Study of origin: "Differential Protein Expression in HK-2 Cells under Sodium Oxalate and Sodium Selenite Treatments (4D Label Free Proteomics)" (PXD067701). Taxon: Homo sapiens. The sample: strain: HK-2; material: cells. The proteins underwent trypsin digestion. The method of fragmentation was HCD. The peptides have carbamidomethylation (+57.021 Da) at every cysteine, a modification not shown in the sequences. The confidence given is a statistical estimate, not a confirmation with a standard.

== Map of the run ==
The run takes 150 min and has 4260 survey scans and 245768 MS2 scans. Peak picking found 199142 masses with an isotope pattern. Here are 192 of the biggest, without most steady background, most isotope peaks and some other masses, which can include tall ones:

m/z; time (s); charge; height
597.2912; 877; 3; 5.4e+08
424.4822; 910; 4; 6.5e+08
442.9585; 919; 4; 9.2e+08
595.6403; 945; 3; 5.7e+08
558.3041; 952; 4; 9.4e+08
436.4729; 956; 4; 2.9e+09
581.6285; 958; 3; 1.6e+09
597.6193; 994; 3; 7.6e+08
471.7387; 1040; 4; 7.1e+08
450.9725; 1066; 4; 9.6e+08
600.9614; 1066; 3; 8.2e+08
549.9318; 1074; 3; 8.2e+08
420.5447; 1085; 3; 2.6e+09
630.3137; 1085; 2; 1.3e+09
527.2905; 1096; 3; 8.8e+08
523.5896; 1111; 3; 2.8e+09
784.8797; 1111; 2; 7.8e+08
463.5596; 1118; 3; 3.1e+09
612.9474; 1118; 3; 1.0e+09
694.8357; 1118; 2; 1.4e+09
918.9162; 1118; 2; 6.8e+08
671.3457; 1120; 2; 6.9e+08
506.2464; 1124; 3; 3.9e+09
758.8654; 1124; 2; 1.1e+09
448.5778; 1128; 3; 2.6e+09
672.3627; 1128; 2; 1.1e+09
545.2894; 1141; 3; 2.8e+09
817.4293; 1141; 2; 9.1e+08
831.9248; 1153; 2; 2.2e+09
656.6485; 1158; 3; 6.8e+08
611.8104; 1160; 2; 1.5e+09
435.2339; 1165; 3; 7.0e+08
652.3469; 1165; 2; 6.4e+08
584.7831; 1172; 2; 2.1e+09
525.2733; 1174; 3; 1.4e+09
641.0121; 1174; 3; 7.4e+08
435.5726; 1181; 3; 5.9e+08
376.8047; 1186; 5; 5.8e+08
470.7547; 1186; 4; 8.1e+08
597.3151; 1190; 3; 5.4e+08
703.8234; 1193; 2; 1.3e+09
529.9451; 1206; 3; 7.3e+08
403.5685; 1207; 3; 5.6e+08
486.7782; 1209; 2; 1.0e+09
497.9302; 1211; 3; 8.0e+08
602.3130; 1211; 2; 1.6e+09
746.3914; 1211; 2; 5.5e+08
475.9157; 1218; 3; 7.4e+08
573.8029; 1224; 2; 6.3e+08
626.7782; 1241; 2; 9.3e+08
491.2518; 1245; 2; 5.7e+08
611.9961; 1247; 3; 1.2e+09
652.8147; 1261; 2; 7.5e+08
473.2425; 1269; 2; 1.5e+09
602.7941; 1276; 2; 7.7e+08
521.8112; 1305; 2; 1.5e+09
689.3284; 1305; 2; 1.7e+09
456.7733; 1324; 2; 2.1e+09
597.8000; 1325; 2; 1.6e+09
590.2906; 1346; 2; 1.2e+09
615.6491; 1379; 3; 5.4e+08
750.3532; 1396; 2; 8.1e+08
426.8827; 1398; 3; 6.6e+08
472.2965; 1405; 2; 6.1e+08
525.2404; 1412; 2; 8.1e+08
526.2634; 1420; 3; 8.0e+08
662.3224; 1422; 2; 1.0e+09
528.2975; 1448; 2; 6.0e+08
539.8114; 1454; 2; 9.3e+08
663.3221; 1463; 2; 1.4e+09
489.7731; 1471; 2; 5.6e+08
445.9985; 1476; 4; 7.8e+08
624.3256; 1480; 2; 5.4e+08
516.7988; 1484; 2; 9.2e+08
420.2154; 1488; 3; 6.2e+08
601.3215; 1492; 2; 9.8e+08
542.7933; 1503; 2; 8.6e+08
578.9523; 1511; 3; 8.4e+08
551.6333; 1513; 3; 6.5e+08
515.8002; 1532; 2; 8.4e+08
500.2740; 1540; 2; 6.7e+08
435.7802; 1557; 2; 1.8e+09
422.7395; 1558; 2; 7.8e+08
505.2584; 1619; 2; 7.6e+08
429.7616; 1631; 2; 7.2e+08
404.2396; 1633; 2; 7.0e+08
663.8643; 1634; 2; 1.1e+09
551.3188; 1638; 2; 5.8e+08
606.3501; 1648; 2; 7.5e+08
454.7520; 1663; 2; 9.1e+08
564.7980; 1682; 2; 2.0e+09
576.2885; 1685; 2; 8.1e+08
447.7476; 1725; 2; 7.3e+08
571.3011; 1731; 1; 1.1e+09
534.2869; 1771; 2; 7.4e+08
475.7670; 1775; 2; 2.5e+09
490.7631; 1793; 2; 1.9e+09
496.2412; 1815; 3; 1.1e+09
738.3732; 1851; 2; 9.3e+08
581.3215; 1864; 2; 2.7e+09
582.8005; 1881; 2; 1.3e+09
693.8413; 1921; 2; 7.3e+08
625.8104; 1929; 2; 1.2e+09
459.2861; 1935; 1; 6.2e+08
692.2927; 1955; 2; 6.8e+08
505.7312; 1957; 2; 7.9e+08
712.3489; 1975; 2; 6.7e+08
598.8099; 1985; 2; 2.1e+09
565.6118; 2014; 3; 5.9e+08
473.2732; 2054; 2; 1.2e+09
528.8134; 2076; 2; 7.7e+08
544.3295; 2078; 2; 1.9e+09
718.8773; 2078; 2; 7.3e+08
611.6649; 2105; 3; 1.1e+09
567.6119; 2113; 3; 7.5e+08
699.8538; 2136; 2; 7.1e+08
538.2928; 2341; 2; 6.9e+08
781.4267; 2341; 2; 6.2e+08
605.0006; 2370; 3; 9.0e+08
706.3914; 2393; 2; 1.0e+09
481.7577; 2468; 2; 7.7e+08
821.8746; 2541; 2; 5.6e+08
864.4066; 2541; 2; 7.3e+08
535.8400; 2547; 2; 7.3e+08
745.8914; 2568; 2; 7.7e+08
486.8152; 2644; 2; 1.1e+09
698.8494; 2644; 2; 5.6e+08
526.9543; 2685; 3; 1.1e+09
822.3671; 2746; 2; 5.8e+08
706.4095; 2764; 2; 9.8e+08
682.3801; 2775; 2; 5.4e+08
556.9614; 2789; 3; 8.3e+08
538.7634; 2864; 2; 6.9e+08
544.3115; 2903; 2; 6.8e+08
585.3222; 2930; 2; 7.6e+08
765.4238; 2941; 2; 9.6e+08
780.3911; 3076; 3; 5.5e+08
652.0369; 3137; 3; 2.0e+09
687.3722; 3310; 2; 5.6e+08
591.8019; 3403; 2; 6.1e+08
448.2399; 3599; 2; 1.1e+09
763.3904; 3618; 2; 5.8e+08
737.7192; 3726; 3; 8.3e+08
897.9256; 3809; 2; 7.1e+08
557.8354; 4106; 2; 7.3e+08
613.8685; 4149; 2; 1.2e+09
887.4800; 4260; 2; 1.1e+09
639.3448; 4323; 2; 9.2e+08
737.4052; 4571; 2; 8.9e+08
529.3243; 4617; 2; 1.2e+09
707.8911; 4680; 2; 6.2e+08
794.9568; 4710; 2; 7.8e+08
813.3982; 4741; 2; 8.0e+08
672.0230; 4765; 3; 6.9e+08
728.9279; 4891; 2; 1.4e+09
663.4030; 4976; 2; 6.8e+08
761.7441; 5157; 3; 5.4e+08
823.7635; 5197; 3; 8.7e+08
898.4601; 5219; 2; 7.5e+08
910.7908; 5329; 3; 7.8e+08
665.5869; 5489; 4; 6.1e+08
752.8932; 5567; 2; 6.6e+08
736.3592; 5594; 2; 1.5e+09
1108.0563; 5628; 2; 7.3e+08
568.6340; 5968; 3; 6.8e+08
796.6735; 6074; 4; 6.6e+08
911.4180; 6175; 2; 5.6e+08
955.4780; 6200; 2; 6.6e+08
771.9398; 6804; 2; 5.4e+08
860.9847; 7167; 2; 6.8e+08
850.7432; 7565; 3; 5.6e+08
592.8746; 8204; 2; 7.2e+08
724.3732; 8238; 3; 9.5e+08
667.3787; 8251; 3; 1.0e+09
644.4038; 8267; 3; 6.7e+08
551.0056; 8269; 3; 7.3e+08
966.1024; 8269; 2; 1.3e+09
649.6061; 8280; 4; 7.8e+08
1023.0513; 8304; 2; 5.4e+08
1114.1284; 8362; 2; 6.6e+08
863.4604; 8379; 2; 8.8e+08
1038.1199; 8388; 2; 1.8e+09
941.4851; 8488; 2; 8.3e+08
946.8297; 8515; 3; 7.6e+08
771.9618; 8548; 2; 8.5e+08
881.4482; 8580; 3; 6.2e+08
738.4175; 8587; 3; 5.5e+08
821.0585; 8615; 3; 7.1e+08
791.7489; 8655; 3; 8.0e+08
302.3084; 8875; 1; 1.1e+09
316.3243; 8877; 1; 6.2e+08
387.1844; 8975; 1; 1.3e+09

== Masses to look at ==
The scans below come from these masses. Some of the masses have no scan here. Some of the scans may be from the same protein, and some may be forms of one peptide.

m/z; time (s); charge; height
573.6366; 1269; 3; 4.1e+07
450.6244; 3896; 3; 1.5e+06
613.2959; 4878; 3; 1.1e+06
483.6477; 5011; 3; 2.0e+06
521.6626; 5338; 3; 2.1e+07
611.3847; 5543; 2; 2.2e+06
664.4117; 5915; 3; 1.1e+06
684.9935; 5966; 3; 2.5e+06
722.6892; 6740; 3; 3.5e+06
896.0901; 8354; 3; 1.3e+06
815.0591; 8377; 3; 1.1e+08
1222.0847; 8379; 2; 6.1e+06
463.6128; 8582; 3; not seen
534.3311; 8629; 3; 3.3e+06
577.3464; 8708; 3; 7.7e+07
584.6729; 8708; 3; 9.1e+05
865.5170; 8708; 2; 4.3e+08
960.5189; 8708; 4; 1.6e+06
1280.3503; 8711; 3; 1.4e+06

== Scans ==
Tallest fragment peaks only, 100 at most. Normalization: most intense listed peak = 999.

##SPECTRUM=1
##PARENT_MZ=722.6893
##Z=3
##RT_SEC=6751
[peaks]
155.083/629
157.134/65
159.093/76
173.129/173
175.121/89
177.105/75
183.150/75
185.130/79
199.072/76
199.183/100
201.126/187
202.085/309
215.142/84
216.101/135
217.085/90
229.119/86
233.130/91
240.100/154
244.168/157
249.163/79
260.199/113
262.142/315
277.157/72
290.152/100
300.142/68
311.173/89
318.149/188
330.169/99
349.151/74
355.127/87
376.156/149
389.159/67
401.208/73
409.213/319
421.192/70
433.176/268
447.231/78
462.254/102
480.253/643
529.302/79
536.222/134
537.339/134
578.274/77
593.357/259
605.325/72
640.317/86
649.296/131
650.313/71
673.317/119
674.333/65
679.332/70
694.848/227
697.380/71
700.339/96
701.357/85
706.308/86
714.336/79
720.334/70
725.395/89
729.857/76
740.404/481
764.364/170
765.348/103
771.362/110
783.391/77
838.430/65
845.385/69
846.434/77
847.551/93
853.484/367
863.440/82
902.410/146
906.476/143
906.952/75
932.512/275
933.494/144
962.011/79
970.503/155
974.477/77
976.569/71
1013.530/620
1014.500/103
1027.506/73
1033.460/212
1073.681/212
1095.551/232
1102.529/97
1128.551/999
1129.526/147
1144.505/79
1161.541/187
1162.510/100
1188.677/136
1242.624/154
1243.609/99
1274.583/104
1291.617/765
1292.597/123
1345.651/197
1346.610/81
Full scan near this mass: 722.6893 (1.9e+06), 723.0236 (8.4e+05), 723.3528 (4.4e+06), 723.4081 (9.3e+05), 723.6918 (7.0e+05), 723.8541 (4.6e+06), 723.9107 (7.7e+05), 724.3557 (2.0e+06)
Peak labels: 244.168 -> y2 +PK, 640.317 -> y5 +HMQ, 771.362 -> y6 +M, 902.410 -> y7 +M, 1033.460 -> y8 +M, 1274.583 -> y10 +IQ, 1345.651 -> y11 +A, 673.317 -> y11 2+, 729.857 -> y12 2+ +I, 201.126 -> b2 +IS, 311.173 -> b3-H2O, 173.129 -> a2
Possible peptides:
  ISQYSEIAIQMMMHMQPK | good
Protein: Prosaposin (PSAP, P07602)

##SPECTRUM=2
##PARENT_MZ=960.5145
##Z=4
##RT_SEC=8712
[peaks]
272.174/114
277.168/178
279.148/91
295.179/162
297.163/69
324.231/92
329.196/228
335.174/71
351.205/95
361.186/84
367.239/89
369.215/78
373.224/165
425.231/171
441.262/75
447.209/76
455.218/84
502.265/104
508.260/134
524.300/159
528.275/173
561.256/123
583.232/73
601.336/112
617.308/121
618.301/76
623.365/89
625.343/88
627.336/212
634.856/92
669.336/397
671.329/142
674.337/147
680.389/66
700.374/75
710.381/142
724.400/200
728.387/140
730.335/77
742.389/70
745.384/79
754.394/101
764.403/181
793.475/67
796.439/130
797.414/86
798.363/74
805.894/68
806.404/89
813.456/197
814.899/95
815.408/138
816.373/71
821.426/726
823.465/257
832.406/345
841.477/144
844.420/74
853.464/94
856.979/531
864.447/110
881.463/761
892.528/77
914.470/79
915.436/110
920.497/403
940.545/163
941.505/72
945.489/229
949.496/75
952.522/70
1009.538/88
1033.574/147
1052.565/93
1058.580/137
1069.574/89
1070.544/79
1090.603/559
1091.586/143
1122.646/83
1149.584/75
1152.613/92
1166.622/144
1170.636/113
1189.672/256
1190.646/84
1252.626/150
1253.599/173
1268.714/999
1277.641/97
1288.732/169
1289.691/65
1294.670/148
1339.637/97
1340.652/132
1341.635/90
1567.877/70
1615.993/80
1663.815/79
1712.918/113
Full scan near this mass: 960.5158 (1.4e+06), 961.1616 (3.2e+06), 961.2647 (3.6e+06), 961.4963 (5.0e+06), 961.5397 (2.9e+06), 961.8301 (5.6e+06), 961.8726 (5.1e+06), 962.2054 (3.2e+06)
Peak labels: 272.174 -> y2 +PR, 329.196 -> y3 +G, 669.336 -> y6 +PQD, 335.174 -> y6 2+, 832.406 -> y7 +Y, 945.489 -> y8 +L, 1058.580 -> y9 +L, 1268.714 -> y11 +PL, 634.856 -> y11 2+, 1170.636 -> y21 2+, 700.374 -> b6, 813.456 -> b7 +I, 814.899 -> b14 2+, 864.447 -> b15 2+ +V, 949.496 -> b17 2+ +VA, 914.470 -> y16-NH3 2+, 796.439 -> b7-NH3, 625.343 -> b11-H2O 2+, 805.894 -> b14-H2O 2+, 806.404 -> b14-NH3 2+, 1277.641 -> b23-NH3 2+, 324.231 -> int IPL, 367.239 -> int VVAP, 447.209 -> int APFM, 455.218 -> int PELD, 561.256 -> int PFMAN, 674.337 -> int PFMANI, 815.408 -> b14 2+ isotope
Possible peptides:
  QLESNKIPELDMTEVVAPFMANIPLLLYPQDGPR | good
Protein: Prosaposin (PSAP, P07602)

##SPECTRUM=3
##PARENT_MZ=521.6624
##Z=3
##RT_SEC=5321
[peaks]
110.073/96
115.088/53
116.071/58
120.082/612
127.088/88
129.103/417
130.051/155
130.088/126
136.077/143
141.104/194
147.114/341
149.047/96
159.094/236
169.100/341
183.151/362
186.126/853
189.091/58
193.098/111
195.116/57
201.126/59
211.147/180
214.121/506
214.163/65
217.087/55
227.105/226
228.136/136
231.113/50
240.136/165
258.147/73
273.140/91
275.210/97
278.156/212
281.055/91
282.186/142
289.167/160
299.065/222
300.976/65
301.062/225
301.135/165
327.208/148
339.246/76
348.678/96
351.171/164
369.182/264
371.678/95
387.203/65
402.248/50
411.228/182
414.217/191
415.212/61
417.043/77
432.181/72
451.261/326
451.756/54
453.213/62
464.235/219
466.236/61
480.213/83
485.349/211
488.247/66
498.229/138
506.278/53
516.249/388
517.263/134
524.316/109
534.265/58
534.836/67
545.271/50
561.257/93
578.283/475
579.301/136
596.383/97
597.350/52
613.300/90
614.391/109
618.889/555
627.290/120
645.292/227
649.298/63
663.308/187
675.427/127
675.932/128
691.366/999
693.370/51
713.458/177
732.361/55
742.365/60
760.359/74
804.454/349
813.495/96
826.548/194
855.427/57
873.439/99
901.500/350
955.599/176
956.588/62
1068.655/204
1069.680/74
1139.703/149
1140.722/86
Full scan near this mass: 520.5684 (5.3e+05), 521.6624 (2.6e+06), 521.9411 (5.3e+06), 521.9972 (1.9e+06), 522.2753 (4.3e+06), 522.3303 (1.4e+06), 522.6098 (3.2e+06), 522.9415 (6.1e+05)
Peak labels: 147.114 -> y1 +K, 275.210 -> y2 +K, 485.349 -> y4 +PI, 614.391 -> y5 +E, 713.458 -> y6 +V, 826.548 -> y7 +L, 955.599 -> y8 +E, 1068.655 -> y9 +L, 534.836 -> y9 2+, 1139.703 -> y10 +A, 618.889 -> y11 2+ +P, 675.427 -> y12 2+ +I, 214.121 -> b2 +NV, 327.208 -> b3 +I, 129.103 -> y1-H2O, 130.088 -> y1-NH3, 596.383 -> y5-H2O, 186.126 -> a2, 411.228 -> int PALE, 524.316 -> int PALEL, 675.932 -> y12 2+ isotope
Possible peptides:
  NVIPALELVEPIKK | firm
Protein: Prosaposin (PSAP, P07602)

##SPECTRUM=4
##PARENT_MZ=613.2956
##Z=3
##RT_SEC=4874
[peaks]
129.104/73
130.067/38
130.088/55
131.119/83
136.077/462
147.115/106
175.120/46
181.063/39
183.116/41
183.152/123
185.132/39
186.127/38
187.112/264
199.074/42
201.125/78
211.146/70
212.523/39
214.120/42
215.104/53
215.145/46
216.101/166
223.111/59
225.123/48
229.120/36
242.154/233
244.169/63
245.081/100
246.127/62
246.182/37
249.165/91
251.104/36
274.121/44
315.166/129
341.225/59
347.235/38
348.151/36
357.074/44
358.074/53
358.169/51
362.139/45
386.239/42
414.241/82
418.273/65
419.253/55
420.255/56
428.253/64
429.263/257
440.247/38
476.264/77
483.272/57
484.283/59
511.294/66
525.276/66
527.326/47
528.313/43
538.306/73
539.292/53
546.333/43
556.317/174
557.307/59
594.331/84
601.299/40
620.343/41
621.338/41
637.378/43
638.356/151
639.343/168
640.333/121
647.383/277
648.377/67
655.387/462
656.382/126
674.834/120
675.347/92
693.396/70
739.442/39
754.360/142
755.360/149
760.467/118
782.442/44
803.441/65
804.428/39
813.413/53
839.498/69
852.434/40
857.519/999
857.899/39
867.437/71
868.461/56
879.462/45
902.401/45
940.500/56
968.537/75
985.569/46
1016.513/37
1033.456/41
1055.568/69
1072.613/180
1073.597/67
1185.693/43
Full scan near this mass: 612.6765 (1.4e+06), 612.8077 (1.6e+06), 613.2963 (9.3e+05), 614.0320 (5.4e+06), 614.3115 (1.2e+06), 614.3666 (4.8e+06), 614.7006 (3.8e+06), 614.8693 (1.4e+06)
Against scan 1, this peptide measures about 328.18 Da lighter. Shared peaks include that scan's y2, y7 and y8.
Peak labels: 147.115 -> y1 +K, 244.169 -> y2 +P, 640.333 -> y5 +HMQ, 902.401 -> y7 +MM, 1033.456 -> y8 +M, 251.104 -> b2 +YS, 129.104 -> y1-H2O, 130.088 -> y1-NH3, 754.360 -> y6-NH3, 362.139 -> b3-H2O, 223.111 -> a2, 136.077 -> Y immonium
Possible peptides:
  YSEIAIQMMMHMQPK | fair
Protein: Prosaposin (PSAP, P07602), if the peptide is right

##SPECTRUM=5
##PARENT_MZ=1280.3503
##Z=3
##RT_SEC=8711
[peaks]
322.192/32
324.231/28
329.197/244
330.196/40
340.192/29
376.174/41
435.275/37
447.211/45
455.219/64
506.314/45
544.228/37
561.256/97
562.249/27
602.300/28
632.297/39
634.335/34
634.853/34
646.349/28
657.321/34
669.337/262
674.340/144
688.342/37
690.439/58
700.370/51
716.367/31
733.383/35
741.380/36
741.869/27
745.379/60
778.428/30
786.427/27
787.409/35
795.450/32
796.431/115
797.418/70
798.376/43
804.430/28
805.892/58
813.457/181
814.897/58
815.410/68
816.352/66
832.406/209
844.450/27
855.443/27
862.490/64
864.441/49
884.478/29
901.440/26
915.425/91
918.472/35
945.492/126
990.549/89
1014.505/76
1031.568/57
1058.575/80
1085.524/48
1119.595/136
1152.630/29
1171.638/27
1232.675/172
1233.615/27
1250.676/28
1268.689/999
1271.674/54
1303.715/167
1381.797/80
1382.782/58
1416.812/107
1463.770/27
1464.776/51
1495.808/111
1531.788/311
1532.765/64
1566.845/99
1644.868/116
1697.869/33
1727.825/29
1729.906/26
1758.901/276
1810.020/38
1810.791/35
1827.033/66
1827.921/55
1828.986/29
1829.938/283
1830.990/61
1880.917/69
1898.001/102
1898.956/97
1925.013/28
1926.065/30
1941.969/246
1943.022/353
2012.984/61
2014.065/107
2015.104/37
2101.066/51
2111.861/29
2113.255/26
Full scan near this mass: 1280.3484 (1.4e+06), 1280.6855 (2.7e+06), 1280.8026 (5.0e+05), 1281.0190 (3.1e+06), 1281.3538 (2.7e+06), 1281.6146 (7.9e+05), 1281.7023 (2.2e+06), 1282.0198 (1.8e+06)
Same neutral mass as scan 2, at another charge and at about the same time. Recurring here: that scan's b15 2+, y3, y6, y7, y8, y9, y11 and y11 2+.
Peak labels: 329.197 -> y3 +GPR, 669.337 -> y6 +PQD, 832.406 -> y7 +Y, 945.492 -> y8 +L, 1058.575 -> y9 +L, 1171.638 -> y10 +L, 1268.689 -> y11 +P, 634.853 -> y11 2+, 1381.797 -> y12 +I, 1495.808 -> y13 +N, 1566.845 -> y14 +A, 700.370 -> b6, 813.457 -> b7 +I, 1152.630 -> b10 +PEL, 634.335 -> b11 2+ +D, 814.897 -> b14 2+ +MTE, 1727.825 -> b15 +V, 864.441 -> b15 2+, 1898.001 -> b17 +VA, 1250.676 -> y11-H2O, 1827.921 -> y16-NH3, 1925.013 -> y17-NH3, 795.450 -> b7-H2O, 796.431 -> b7-NH3, 741.380 -> b13-H2O 2+, 741.869 -> b13-NH3 2+, 805.892 -> b14-H2O 2+, 855.443 -> b15-H2O 2+, 1880.917 -> b17-NH3, 324.231 -> int IPL, 340.192 -> int IPE, 376.174 -> int PFM, 447.211 -> int APFM, 455.219 -> int PELD, 561.256 -> int PFMAN, 674.340 -> int PFMANI
Possible peptides:
  QLESNKIPELDMTEVVAPFMANIPLLLYPQDGPR | good
Protein: Prosaposin (PSAP, P07602)

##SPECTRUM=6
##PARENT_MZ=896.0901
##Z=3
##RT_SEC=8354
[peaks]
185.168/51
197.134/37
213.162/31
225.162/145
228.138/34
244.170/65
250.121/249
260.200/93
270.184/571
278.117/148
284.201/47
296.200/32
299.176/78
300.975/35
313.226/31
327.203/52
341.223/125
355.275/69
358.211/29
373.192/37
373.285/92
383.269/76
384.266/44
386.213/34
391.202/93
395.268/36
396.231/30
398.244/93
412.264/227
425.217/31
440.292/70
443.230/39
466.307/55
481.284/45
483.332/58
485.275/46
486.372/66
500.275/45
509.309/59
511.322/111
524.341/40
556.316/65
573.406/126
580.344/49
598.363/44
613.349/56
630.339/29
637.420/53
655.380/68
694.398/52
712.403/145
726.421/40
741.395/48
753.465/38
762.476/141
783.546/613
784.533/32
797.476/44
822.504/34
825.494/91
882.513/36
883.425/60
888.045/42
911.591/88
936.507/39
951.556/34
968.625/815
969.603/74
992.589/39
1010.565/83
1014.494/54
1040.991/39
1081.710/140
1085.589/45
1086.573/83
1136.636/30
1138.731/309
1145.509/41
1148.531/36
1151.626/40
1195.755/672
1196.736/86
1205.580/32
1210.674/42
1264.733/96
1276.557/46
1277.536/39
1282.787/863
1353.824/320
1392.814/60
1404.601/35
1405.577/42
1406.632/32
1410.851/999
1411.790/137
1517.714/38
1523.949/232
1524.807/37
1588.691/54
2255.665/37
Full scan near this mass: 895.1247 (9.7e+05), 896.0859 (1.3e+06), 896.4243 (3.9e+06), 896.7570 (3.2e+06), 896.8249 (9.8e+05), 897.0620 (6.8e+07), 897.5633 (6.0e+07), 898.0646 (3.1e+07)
Peak labels: 244.170 -> y2 +PK, 883.425 -> y7, 1145.509 -> y9 +MM, 1276.557 -> y10 +M, 1404.601 -> y11 +Q, 1517.714 -> y12 +I, 1040.991 -> y17 2+, 1148.531 -> y19 2+ +SQ, 278.117 -> b2 +NY, 391.202 -> b3 +I, 373.192 -> b3-H2O, 250.121 -> a2
Possible peptides:
  NYISQYSEIAIQMMMHMDQQPK | good
Protein: a variant or close relative of Prosaposin (PSAP, P07602)
Probably co-isolated: VAVLGASGGIGQPLSLLLK (2+, m/z 897.06): 260.200 -> y2, 270.184 -> b3, 373.285 -> y3, 383.269 -> b4, 440.292 -> b5, 486.372 -> y4, 573.406 -> y5, 598.363 -> b7, 712.403 -> b9, 783.546 -> y7, 825.494 -> b10, 882.513 -> b11, 968.625 -> y9, 1081.710 -> y10, 1138.731 -> y11, 1195.755 -> y12, 1282.787 -> y13, 1353.824 -> y14, 1410.851 -> y15

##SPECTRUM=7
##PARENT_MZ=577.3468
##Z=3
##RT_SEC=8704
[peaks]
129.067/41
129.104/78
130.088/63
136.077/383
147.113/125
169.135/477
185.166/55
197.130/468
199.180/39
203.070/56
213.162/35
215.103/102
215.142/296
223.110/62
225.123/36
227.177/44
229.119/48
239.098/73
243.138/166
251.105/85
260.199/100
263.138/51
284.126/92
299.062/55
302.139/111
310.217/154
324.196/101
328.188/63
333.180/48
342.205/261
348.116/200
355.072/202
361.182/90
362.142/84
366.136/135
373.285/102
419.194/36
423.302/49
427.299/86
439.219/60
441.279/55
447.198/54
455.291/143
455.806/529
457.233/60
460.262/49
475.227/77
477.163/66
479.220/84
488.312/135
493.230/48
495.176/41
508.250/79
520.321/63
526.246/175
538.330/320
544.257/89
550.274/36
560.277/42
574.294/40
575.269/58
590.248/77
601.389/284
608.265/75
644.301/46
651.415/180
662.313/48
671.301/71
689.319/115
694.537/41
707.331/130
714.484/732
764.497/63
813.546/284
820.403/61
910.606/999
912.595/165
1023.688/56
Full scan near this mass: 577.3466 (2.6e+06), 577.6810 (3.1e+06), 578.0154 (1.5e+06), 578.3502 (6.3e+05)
Peak labels: 147.113 -> y1 +K, 260.199 -> y2 +I, 373.285 -> y3 +I, 488.312 -> y4 +D, 601.389 -> y5 +L, 714.484 -> y6 +I, 813.546 -> y7 +V, 910.606 -> y8 +P, 455.806 -> y8 2+, 1023.688 -> y9 +L, 243.138 -> b2 +EI, 342.205 -> b3 +V, 457.233 -> b4 +D, 544.257 -> b5 +S, 707.331 -> b6 +Y, 820.403 -> b7 +L, 129.104 -> y1-H2O, 130.088 -> y1-NH3, 225.123 -> b2-H2O, 324.196 -> b3-H2O, 439.219 -> b4-H2O, 526.246 -> b5-H2O, 689.319 -> b6-H2O, 215.142 -> a2, 169.135 -> int PV-CO, 185.166 -> int IV-CO, 197.130 -> int PV, 199.180 -> int IL-CO, 213.162 -> int IV, 215.103 -> int VD, 223.110 -> int SY-CO, 227.177 -> int IL, 229.119 -> int LD, 251.105 -> int SY, 284.126 -> int VDS-H2O, 302.139 -> int VDS, 310.217 -> int LPV, 328.188 -> int IVD, 366.136 -> int DSY, 423.302 -> int LPVI, 455.291 -> int ILDI, 479.220 -> int DSYL, 538.330 -> int PVILD, 651.415 -> int PVILDI, 136.077 -> Y immonium
Possible peptides:
  EIVDSYLPVILDIIK | firm
Protein: Prosaposin (PSAP, P07602)

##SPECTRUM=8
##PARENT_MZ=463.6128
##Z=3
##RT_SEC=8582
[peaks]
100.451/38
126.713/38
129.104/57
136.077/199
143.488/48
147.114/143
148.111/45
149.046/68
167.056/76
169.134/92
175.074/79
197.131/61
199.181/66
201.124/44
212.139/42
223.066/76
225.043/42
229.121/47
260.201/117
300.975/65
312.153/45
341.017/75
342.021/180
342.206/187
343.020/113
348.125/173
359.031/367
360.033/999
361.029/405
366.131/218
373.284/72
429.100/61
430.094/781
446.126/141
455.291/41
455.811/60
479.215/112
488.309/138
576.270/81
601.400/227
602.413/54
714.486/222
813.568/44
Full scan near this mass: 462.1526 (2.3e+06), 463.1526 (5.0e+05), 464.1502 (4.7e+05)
Against scan 7, the neutral mass is about 341.20 Da lighter. Shared peaks include scan 7's y1, y2, y3, y4, y5, y6 and y8 2+. Moved by the same mass: that scan's b6 to 366.131 (b3 here).
Peak labels: 147.114 -> y1 +K, 260.201 -> y2 +I, 373.284 -> y3 +I, 488.309 -> y4 +D, 601.400 -> y5 +L, 714.486 -> y6 +I, 455.811 -> y8 2+ +PV, 366.131 -> b3 +DSY, 479.215 -> b4 +L, 576.270 -> b5 +P, 129.104 -> y1-H2O, 348.125 -> b3-H2O, 175.074 -> a2, 342.206 -> int ILD, 455.291 -> int ILDI, 136.077 -> Y immonium
Possible peptides:
  DSYLPVILDIIK | firm
Protein: Prosaposin (PSAP, P07602)

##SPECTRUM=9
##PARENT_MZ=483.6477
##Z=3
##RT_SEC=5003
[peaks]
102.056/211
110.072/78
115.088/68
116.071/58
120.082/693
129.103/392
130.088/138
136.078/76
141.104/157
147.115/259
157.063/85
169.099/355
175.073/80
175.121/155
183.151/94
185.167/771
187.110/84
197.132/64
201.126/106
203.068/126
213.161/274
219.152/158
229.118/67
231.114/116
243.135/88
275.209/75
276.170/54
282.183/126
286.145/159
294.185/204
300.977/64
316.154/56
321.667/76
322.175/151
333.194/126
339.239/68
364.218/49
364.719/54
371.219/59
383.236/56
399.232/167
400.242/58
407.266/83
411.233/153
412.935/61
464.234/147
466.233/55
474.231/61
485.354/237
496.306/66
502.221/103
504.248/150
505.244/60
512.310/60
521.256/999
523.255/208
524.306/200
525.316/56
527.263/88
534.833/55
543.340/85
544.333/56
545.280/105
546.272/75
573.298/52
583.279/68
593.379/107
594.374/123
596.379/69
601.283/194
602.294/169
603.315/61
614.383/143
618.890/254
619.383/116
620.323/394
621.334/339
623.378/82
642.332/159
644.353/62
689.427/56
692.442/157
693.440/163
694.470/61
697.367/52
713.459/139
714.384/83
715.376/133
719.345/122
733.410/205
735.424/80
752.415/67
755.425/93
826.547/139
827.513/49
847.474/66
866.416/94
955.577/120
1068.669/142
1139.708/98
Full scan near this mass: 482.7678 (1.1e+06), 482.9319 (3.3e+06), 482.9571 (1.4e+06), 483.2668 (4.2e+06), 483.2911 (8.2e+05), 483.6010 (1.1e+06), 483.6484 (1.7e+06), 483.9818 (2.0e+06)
Against scan 3, the neutral mass is about 114.04 Da lighter. Recurring here: that scan's y5, y6, y7, y8, y9, y9 2+, y10 and y11 2+. Moved by the same mass: that scan's b3 to 213.161 (b2 here).
Peak labels: 147.115 -> y1 +K, 275.209 -> y2 +K, 485.354 -> y4 +PI, 614.383 -> y5 +E, 713.459 -> y6 +V, 826.547 -> y7 +L, 955.577 -> y8 +E, 1068.669 -> y9 +L, 534.833 -> y9 2+, 1139.708 -> y10 +A, 618.890 -> y11 2+ +P, 213.161 -> b2 +VI, 623.378 -> b6, 129.103 -> y1-H2O, 130.088 -> y1-NH3, 596.379 -> y5-H2O, 185.167 -> a2, 282.183 -> int IPA, 339.239 -> int PIK, 102.056 -> E immonium
Possible peptides:
  VIPALELVEPIKK | firm
Protein: Prosaposin (PSAP, P07602)

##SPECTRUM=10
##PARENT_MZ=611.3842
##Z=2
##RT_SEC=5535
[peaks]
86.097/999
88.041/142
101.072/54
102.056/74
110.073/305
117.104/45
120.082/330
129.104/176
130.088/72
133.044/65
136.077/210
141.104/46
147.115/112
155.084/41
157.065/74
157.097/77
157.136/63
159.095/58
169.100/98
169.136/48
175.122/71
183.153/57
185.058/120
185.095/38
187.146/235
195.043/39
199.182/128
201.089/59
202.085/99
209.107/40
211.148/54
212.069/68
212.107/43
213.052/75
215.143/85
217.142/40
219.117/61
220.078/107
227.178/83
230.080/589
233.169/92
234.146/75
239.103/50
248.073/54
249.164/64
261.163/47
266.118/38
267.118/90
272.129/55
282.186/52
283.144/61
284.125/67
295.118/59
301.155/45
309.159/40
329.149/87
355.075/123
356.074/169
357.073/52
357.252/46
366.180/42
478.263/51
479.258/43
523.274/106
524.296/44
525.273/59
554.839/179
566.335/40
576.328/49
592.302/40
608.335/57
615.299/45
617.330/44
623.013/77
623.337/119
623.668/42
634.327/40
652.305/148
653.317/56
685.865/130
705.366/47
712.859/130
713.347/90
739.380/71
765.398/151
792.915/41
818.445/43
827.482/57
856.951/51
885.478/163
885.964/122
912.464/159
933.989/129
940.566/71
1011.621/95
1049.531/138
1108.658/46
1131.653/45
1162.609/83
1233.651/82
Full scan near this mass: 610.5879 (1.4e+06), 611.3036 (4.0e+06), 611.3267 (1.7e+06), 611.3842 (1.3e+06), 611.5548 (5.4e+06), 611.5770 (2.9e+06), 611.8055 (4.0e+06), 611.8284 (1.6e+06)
Peak labels: 147.115 -> y1 +K, 357.252 -> y3 +PI, 827.482 -> y7, 940.566 -> y8 +L, 1011.621 -> y9 +A, 1108.658 -> y10 +P, 554.839 -> y10 2+, 211.148 -> b2 +IP, 282.186 -> b3 +A, 129.104 -> y1-H2O, 130.088 -> y1-NH3, 183.153 -> a2, 86.097 -> L/I immonium, 102.056 -> E immonium
Possible peptides:
  IPALELVEPIK | fair
Protein: Prosaposin (PSAP, P07602), if the peptide is right

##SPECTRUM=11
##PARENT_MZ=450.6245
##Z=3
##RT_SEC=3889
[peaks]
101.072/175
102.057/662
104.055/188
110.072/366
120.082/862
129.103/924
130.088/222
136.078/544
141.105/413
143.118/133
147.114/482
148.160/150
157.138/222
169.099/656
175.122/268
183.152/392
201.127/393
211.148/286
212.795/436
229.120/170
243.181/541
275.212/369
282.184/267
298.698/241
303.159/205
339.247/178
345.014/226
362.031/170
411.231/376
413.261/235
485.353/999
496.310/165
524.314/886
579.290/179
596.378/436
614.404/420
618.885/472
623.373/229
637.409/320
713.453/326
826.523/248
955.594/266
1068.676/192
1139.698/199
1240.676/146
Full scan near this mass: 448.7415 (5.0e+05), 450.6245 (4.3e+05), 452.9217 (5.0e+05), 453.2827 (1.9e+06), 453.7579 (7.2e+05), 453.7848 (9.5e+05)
Against scan 9, this peptide measures about 99.07 Da lighter. Shared peaks include scan 9's y1, y2, y4, y6, y8, y9, y10 and y11 2+. Moved by the same mass: that scan's b6 to 524.314 (b5 here).
Peak labels: 147.114 -> y1 +K, 275.212 -> y2 +K, 485.353 -> y4 +PI, 243.181 -> y4 2+, 614.404 -> y5 +E, 713.453 -> y6 +V, 826.523 -> y7 +L, 955.594 -> y8 +E, 1068.676 -> y9 +L, 1139.698 -> y10 +A, 618.885 -> y11 2+ +P, 211.148 -> b2 +IP, 282.184 -> b3 +A, 524.314 -> b5 +LE, 637.409 -> b6 +L, 129.103 -> y1-H2O, 130.088 -> y1-NH3, 596.378 -> y5-H2O, 298.698 -> y5-H2O 2+, 183.152 -> a2, 141.105 -> int PA-CO, 169.099 -> int PA, 201.127 -> int VE-CO, 229.120 -> int VE, 411.231 -> int PALE, 102.057 -> E immonium
Possible peptides:
  IPALELVEPIKK | firm
Protein: Prosaposin (PSAP, P07602)

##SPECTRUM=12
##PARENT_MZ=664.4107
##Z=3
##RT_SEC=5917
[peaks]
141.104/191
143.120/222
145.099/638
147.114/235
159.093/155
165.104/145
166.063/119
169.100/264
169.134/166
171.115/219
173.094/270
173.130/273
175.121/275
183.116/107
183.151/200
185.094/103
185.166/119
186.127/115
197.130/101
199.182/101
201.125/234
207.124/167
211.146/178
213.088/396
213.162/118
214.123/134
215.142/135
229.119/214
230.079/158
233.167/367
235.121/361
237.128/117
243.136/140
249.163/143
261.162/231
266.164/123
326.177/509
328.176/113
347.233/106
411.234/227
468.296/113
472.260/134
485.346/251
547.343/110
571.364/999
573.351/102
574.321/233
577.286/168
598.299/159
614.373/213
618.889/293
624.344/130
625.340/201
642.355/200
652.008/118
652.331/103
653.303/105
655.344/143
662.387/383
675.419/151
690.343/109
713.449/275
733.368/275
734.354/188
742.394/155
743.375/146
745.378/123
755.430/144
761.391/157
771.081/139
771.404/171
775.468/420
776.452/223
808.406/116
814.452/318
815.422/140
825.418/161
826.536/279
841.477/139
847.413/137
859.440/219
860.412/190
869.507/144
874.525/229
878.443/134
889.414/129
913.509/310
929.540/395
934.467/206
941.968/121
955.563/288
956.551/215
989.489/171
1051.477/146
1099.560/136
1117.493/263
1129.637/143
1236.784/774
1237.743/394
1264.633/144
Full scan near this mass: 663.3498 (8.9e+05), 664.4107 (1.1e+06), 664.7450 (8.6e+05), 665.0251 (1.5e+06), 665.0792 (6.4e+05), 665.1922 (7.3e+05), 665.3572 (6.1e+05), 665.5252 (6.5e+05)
Peak labels: 147.114 -> y1 +K, 485.346 -> y4 +PIK, 713.449 -> y6 +VE, 826.536 -> y7 +L, 618.889 -> y11 2+, 675.419 -> y12 2+ +I, 171.115 -> b2 +VA, 642.355 -> b6, 755.430 -> b7 +I, 411.234 -> b4-H2O, 624.344 -> b6-H2O, 625.340 -> b6-NH3, 574.321 -> b11-H2O 2+, 143.120 -> a2
Possible peptides:
  VASK(+43.01)NVIPALELVEPIKK | speculative
Protein: Prosaposin (PSAP, P07602), if the peptide is right

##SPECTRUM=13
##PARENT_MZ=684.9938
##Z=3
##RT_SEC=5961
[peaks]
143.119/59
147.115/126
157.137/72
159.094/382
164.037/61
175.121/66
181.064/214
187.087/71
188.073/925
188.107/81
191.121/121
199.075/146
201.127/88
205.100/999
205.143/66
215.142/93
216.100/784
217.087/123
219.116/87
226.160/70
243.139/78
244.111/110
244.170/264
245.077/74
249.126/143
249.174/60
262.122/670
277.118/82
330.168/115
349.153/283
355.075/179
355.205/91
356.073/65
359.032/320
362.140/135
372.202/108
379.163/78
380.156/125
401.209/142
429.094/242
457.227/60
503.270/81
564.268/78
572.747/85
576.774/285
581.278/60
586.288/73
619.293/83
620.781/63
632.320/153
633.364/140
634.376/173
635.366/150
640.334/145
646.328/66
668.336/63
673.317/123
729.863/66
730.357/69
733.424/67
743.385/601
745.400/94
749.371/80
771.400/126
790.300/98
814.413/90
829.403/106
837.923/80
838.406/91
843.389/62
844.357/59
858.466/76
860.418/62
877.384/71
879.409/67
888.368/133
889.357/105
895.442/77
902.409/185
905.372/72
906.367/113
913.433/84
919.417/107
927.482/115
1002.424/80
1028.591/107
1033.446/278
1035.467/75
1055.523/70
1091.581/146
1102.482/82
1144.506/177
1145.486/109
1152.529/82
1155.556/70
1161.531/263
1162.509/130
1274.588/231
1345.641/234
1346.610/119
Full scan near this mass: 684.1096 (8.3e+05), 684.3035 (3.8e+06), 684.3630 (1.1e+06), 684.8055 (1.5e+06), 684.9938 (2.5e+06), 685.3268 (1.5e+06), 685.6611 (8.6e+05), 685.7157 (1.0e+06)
Against scan 1, this peptide measures about 113.09 Da lighter. The peaks in common include scan 1's y2, y7, y8, y10, y11, y11 2+ and y12 2+.
Peak labels: 147.115 -> y1 +K, 244.170 -> y2 +P, 503.270 -> y4 +MQ, 640.334 -> y5 +H, 902.409 -> y7 +MM, 1033.446 -> y8 +M, 1161.531 -> y9 +Q, 1274.588 -> y10 +I, 1345.641 -> y11 +A, 673.317 -> y11 2+, 729.863 -> y12 2+ +I, 919.417 -> y15 2+ +YSE, 216.100 -> b2 +SQ, 379.163 -> b3 +Y, 355.205 -> y3-NH3, 1144.506 -> y9-NH3, 572.747 -> y9-NH3 2+, 829.403 -> y14-NH3 2+, 199.075 -> b2-NH3, 362.140 -> b3-NH3, 188.107 -> a2, 330.168 -> int SEI, 730.357 -> y12 2+ isotope
Possible peptides:
  SQYSEIAIQMMMHMQPK | firm
Protein: Prosaposin (PSAP, P07602)

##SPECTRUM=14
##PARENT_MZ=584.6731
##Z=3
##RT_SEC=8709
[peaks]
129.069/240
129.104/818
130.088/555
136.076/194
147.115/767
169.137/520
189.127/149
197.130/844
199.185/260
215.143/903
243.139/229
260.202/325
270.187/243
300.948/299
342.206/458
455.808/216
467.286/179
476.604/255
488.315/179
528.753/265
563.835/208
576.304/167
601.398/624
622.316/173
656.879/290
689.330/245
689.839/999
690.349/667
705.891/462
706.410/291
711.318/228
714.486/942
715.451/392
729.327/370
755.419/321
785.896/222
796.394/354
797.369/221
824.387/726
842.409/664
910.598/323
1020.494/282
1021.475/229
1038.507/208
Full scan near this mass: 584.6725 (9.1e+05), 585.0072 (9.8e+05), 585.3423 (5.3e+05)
Against scan 7, the neutral mass is about 21.98 Da heavier. Shared peaks include that scan's b3, y1, y2, y4, y5, y6, y8 and y8 2+. Moved by the same mass: that scan's b6 to 729.327.
Peak labels: 147.115 -> y1 +K, 260.202 -> y2 +I, 488.315 -> y4 +DI, 601.398 -> y5 +L, 714.486 -> y6 +I, 910.598 -> y8 +PV, 455.808 -> y8 2+, 705.891 -> y12 2+, 243.139 -> b2 +EI, 342.206 -> b3 +V, 729.327 -> b6 +D(+21.98)SY, 842.409 -> b7 +L, 1038.507 -> b9 +PV, 129.104 -> y1-H2O, 130.088 -> y1-NH3, 824.387 -> b7-H2O, 1020.494 -> b9-H2O, 215.143 -> a2, 169.137 -> int PV-CO, 197.130 -> int PV, 136.076 -> Y immonium
Possible peptides:
  EIVDSYLPVILDIIK + a sodium ion in place of a proton (+21.982 Da) (site open) | good
Protein: Prosaposin (PSAP, P07602)

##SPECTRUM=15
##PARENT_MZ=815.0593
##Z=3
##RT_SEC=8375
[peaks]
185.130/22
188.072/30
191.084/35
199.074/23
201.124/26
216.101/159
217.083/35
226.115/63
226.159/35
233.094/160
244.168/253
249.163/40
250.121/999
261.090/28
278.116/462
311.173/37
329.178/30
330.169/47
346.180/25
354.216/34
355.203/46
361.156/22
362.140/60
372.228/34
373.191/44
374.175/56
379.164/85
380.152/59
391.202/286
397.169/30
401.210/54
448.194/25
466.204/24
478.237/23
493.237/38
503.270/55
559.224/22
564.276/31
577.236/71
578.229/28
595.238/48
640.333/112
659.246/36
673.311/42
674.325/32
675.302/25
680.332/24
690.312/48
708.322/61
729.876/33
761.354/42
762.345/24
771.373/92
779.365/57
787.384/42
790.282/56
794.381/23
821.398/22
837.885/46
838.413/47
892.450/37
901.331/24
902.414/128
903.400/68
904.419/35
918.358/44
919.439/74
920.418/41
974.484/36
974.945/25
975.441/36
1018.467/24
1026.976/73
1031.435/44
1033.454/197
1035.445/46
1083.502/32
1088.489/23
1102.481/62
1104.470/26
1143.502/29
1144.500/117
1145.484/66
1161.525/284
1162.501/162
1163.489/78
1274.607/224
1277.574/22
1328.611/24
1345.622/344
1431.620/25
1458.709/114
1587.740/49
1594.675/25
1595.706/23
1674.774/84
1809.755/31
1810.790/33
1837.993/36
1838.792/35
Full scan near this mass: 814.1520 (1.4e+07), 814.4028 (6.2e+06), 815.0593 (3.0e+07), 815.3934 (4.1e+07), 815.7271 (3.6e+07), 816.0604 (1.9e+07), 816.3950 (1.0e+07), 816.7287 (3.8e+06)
Relative to scan 1, this peptide measures about 277.11 Da heavier. Shared peaks include scan 1's y2, y6, y7, y8, y10, y11 and y11 2+. Shifted by that mass: scan 1's b2 to 478.237 (b4 here).
Peak labels: 244.168 -> y2 +PK, 372.228 -> y3 +Q, 503.270 -> y4 +M, 640.333 -> y5 +H, 771.373 -> y6 +M, 902.414 -> y7 +M, 1033.454 -> y8 +M, 1161.525 -> y9 +Q, 1274.607 -> y10 +I, 1345.622 -> y11 +A, 673.311 -> y11 2+, 1458.709 -> y12 +I, 729.876 -> y12 2+, 1587.740 -> y13 +E, 794.381 -> y13 2+, 1674.774 -> y14 +S, 837.885 -> y14 2+, 919.439 -> y15 2+ +Y, 1026.976 -> y17 2+ +SQ, 1083.502 -> y18 2+ +I, 278.116 -> b2 +NY, 391.202 -> b3 +I, 478.237 -> b4 +S, 226.159 -> y2-H2O, 354.216 -> y3-H2O, 355.203 -> y3-NH3, 1144.500 -> y9-NH3, 1328.611 -> y11-NH3, 974.945 -> y16-NH3 2+, 1018.467 -> y17-NH3 2+, 261.090 -> b2-NH3, 373.191 -> b3-H2O, 374.175 -> b3-NH3, 250.121 -> a2, 185.130 -> int IA, 199.074 -> int SE-H2O, 201.124 -> int IS, 216.101 -> int SQ, 217.083 -> int SE, 330.169 -> int SEI, 361.156 -> int SQY-H2O, 362.140 -> int YSE-H2O, 379.164 -> int SQY, 380.152 -> int YSE, 397.169 -> int HMQ, 401.210 -> int SEIA, 493.237 -> int YSEI, 975.441 -> y16-NH3 2+ isotope
Possible peptides:
  NYISQYSEIAIQMMMHMQPK | firm
Protein: Prosaposin (PSAP, P07602)

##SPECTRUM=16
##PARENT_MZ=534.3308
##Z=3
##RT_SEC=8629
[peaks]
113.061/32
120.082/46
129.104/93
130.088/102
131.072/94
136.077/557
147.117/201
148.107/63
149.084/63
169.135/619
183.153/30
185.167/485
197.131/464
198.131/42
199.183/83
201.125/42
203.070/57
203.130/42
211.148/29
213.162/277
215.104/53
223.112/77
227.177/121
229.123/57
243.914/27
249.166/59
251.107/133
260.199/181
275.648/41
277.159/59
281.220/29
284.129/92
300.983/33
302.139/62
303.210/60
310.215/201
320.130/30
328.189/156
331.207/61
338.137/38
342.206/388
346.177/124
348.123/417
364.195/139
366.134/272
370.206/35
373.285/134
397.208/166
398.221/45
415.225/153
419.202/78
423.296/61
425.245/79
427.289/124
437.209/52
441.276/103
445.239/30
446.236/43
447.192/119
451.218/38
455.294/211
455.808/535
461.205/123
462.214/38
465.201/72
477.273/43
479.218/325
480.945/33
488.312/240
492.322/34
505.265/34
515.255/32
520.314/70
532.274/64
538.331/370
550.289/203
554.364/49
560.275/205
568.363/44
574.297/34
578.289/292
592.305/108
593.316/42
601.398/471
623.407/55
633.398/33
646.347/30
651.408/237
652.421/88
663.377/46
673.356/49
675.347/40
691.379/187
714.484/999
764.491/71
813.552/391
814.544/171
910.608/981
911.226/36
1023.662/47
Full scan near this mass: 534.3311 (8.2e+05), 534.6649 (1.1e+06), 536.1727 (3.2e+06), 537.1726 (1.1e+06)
Compared with scan 7, this peptide measures about 129.05 Da lighter. The peaks in common include scan 7's y2, y3, y4, y5, y6, y7, y8 and y8 2+. Shifted by that mass: that scan's b3 to 213.162 (b2 here), b4 to 328.189 (b3 here), b6 to 578.289 (b5 here).
Peak labels: 147.117 -> y1 +K, 260.199 -> y2 +I, 373.285 -> y3 +I, 488.312 -> y4 +D, 601.398 -> y5 +L, 714.484 -> y6 +I, 813.552 -> y7 +V, 910.608 -> y8 +P, 455.808 -> y8 2+, 213.162 -> b2 +IV, 328.189 -> b3 +D, 415.225 -> b4 +S, 578.289 -> b5 +Y, 691.379 -> b6 +L, 129.104 -> y1-H2O, 130.088 -> y1-NH3, 397.208 -> b4-H2O, 560.275 -> b5-H2O, 673.356 -> b6-H2O, 185.167 -> a2, 550.289 -> a5, 663.377 -> a6, 169.135 -> int PV-CO, 183.153 -> int LP-CO, 197.131 -> int PV, 199.183 -> int IL-CO, 201.125 -> int LD-CO, 203.070 -> int DS, 211.148 -> int LP, 215.104 -> int VD, 223.112 -> int SY-CO, 227.177 -> int IL, 229.123 -> int LD, 251.107 -> int SY, 277.159 -> int YL, 284.129 -> int VDS-H2O, 302.139 -> int VDS, 310.215 -> int LPV, 342.206 -> int ILD, 348.123 -> int DSY-H2O, 366.134 -> int DSY, 441.276 -> int VILD, 455.294 -> int ILDI, 465.201 -> int VDSY, 479.218 -> int DSYL, 538.331 -> int PVILD, 136.077 -> Y immonium
Possible peptides:
  IVDSYLPVILDIIK | firm
Protein: Prosaposin (PSAP, P07602)

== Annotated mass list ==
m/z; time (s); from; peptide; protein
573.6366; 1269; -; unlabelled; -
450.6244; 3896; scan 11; IPALELVEPIKK; PSAP
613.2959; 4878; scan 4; YSEIAIQMMMHMQPK (uncertain); PSAP, if the peptide is right
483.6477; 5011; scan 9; VIPALELVEPIKK; PSAP
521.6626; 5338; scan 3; NVIPALELVEPIKK; PSAP
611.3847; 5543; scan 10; IPALELVEPIK (uncertain); PSAP, if the peptide is right
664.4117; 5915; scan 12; VASK(+43.01)NVIPALELVEPIKK (only a guess); PSAP, if the peptide is right
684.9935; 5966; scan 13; SQYSEIAIQMMMHMQPK; PSAP
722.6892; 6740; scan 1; ISQYSEIAIQMMMHMQPK; PSAP
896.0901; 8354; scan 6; NYISQYSEIAIQMMMHMDQQPK; a variant or close relative of PSAP
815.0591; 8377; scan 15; NYISQYSEIAIQMMMHMQPK; PSAP
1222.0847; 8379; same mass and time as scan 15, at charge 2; NYISQYSEIAIQMMMHMQPK; PSAP
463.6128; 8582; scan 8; DSYLPVILDIIK; PSAP
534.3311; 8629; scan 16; IVDSYLPVILDIIK; PSAP
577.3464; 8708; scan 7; EIVDSYLPVILDIIK; PSAP
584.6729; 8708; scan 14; EIVDSYLPVILDIIK + a sodium ion in place of a proton (+21.982 Da) (site open); PSAP
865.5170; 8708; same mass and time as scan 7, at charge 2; EIVDSYLPVILDIIK; PSAP
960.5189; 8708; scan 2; QLESNKIPELDMTEVVAPFMANIPLLLYPQDGPR; PSAP
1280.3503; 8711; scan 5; QLESNKIPELDMTEVVAPFMANIPLLLYPQDGPR; PSAP

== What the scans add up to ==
- Scans 1, 2, 3, 5, 6, 7, 8, 9, 11, 13, 14, 15 and 16: 11 peptides of Prosaposin (PSAP, P07602) or of its close relatives. Scans 4, 10 and 12 may belong here too.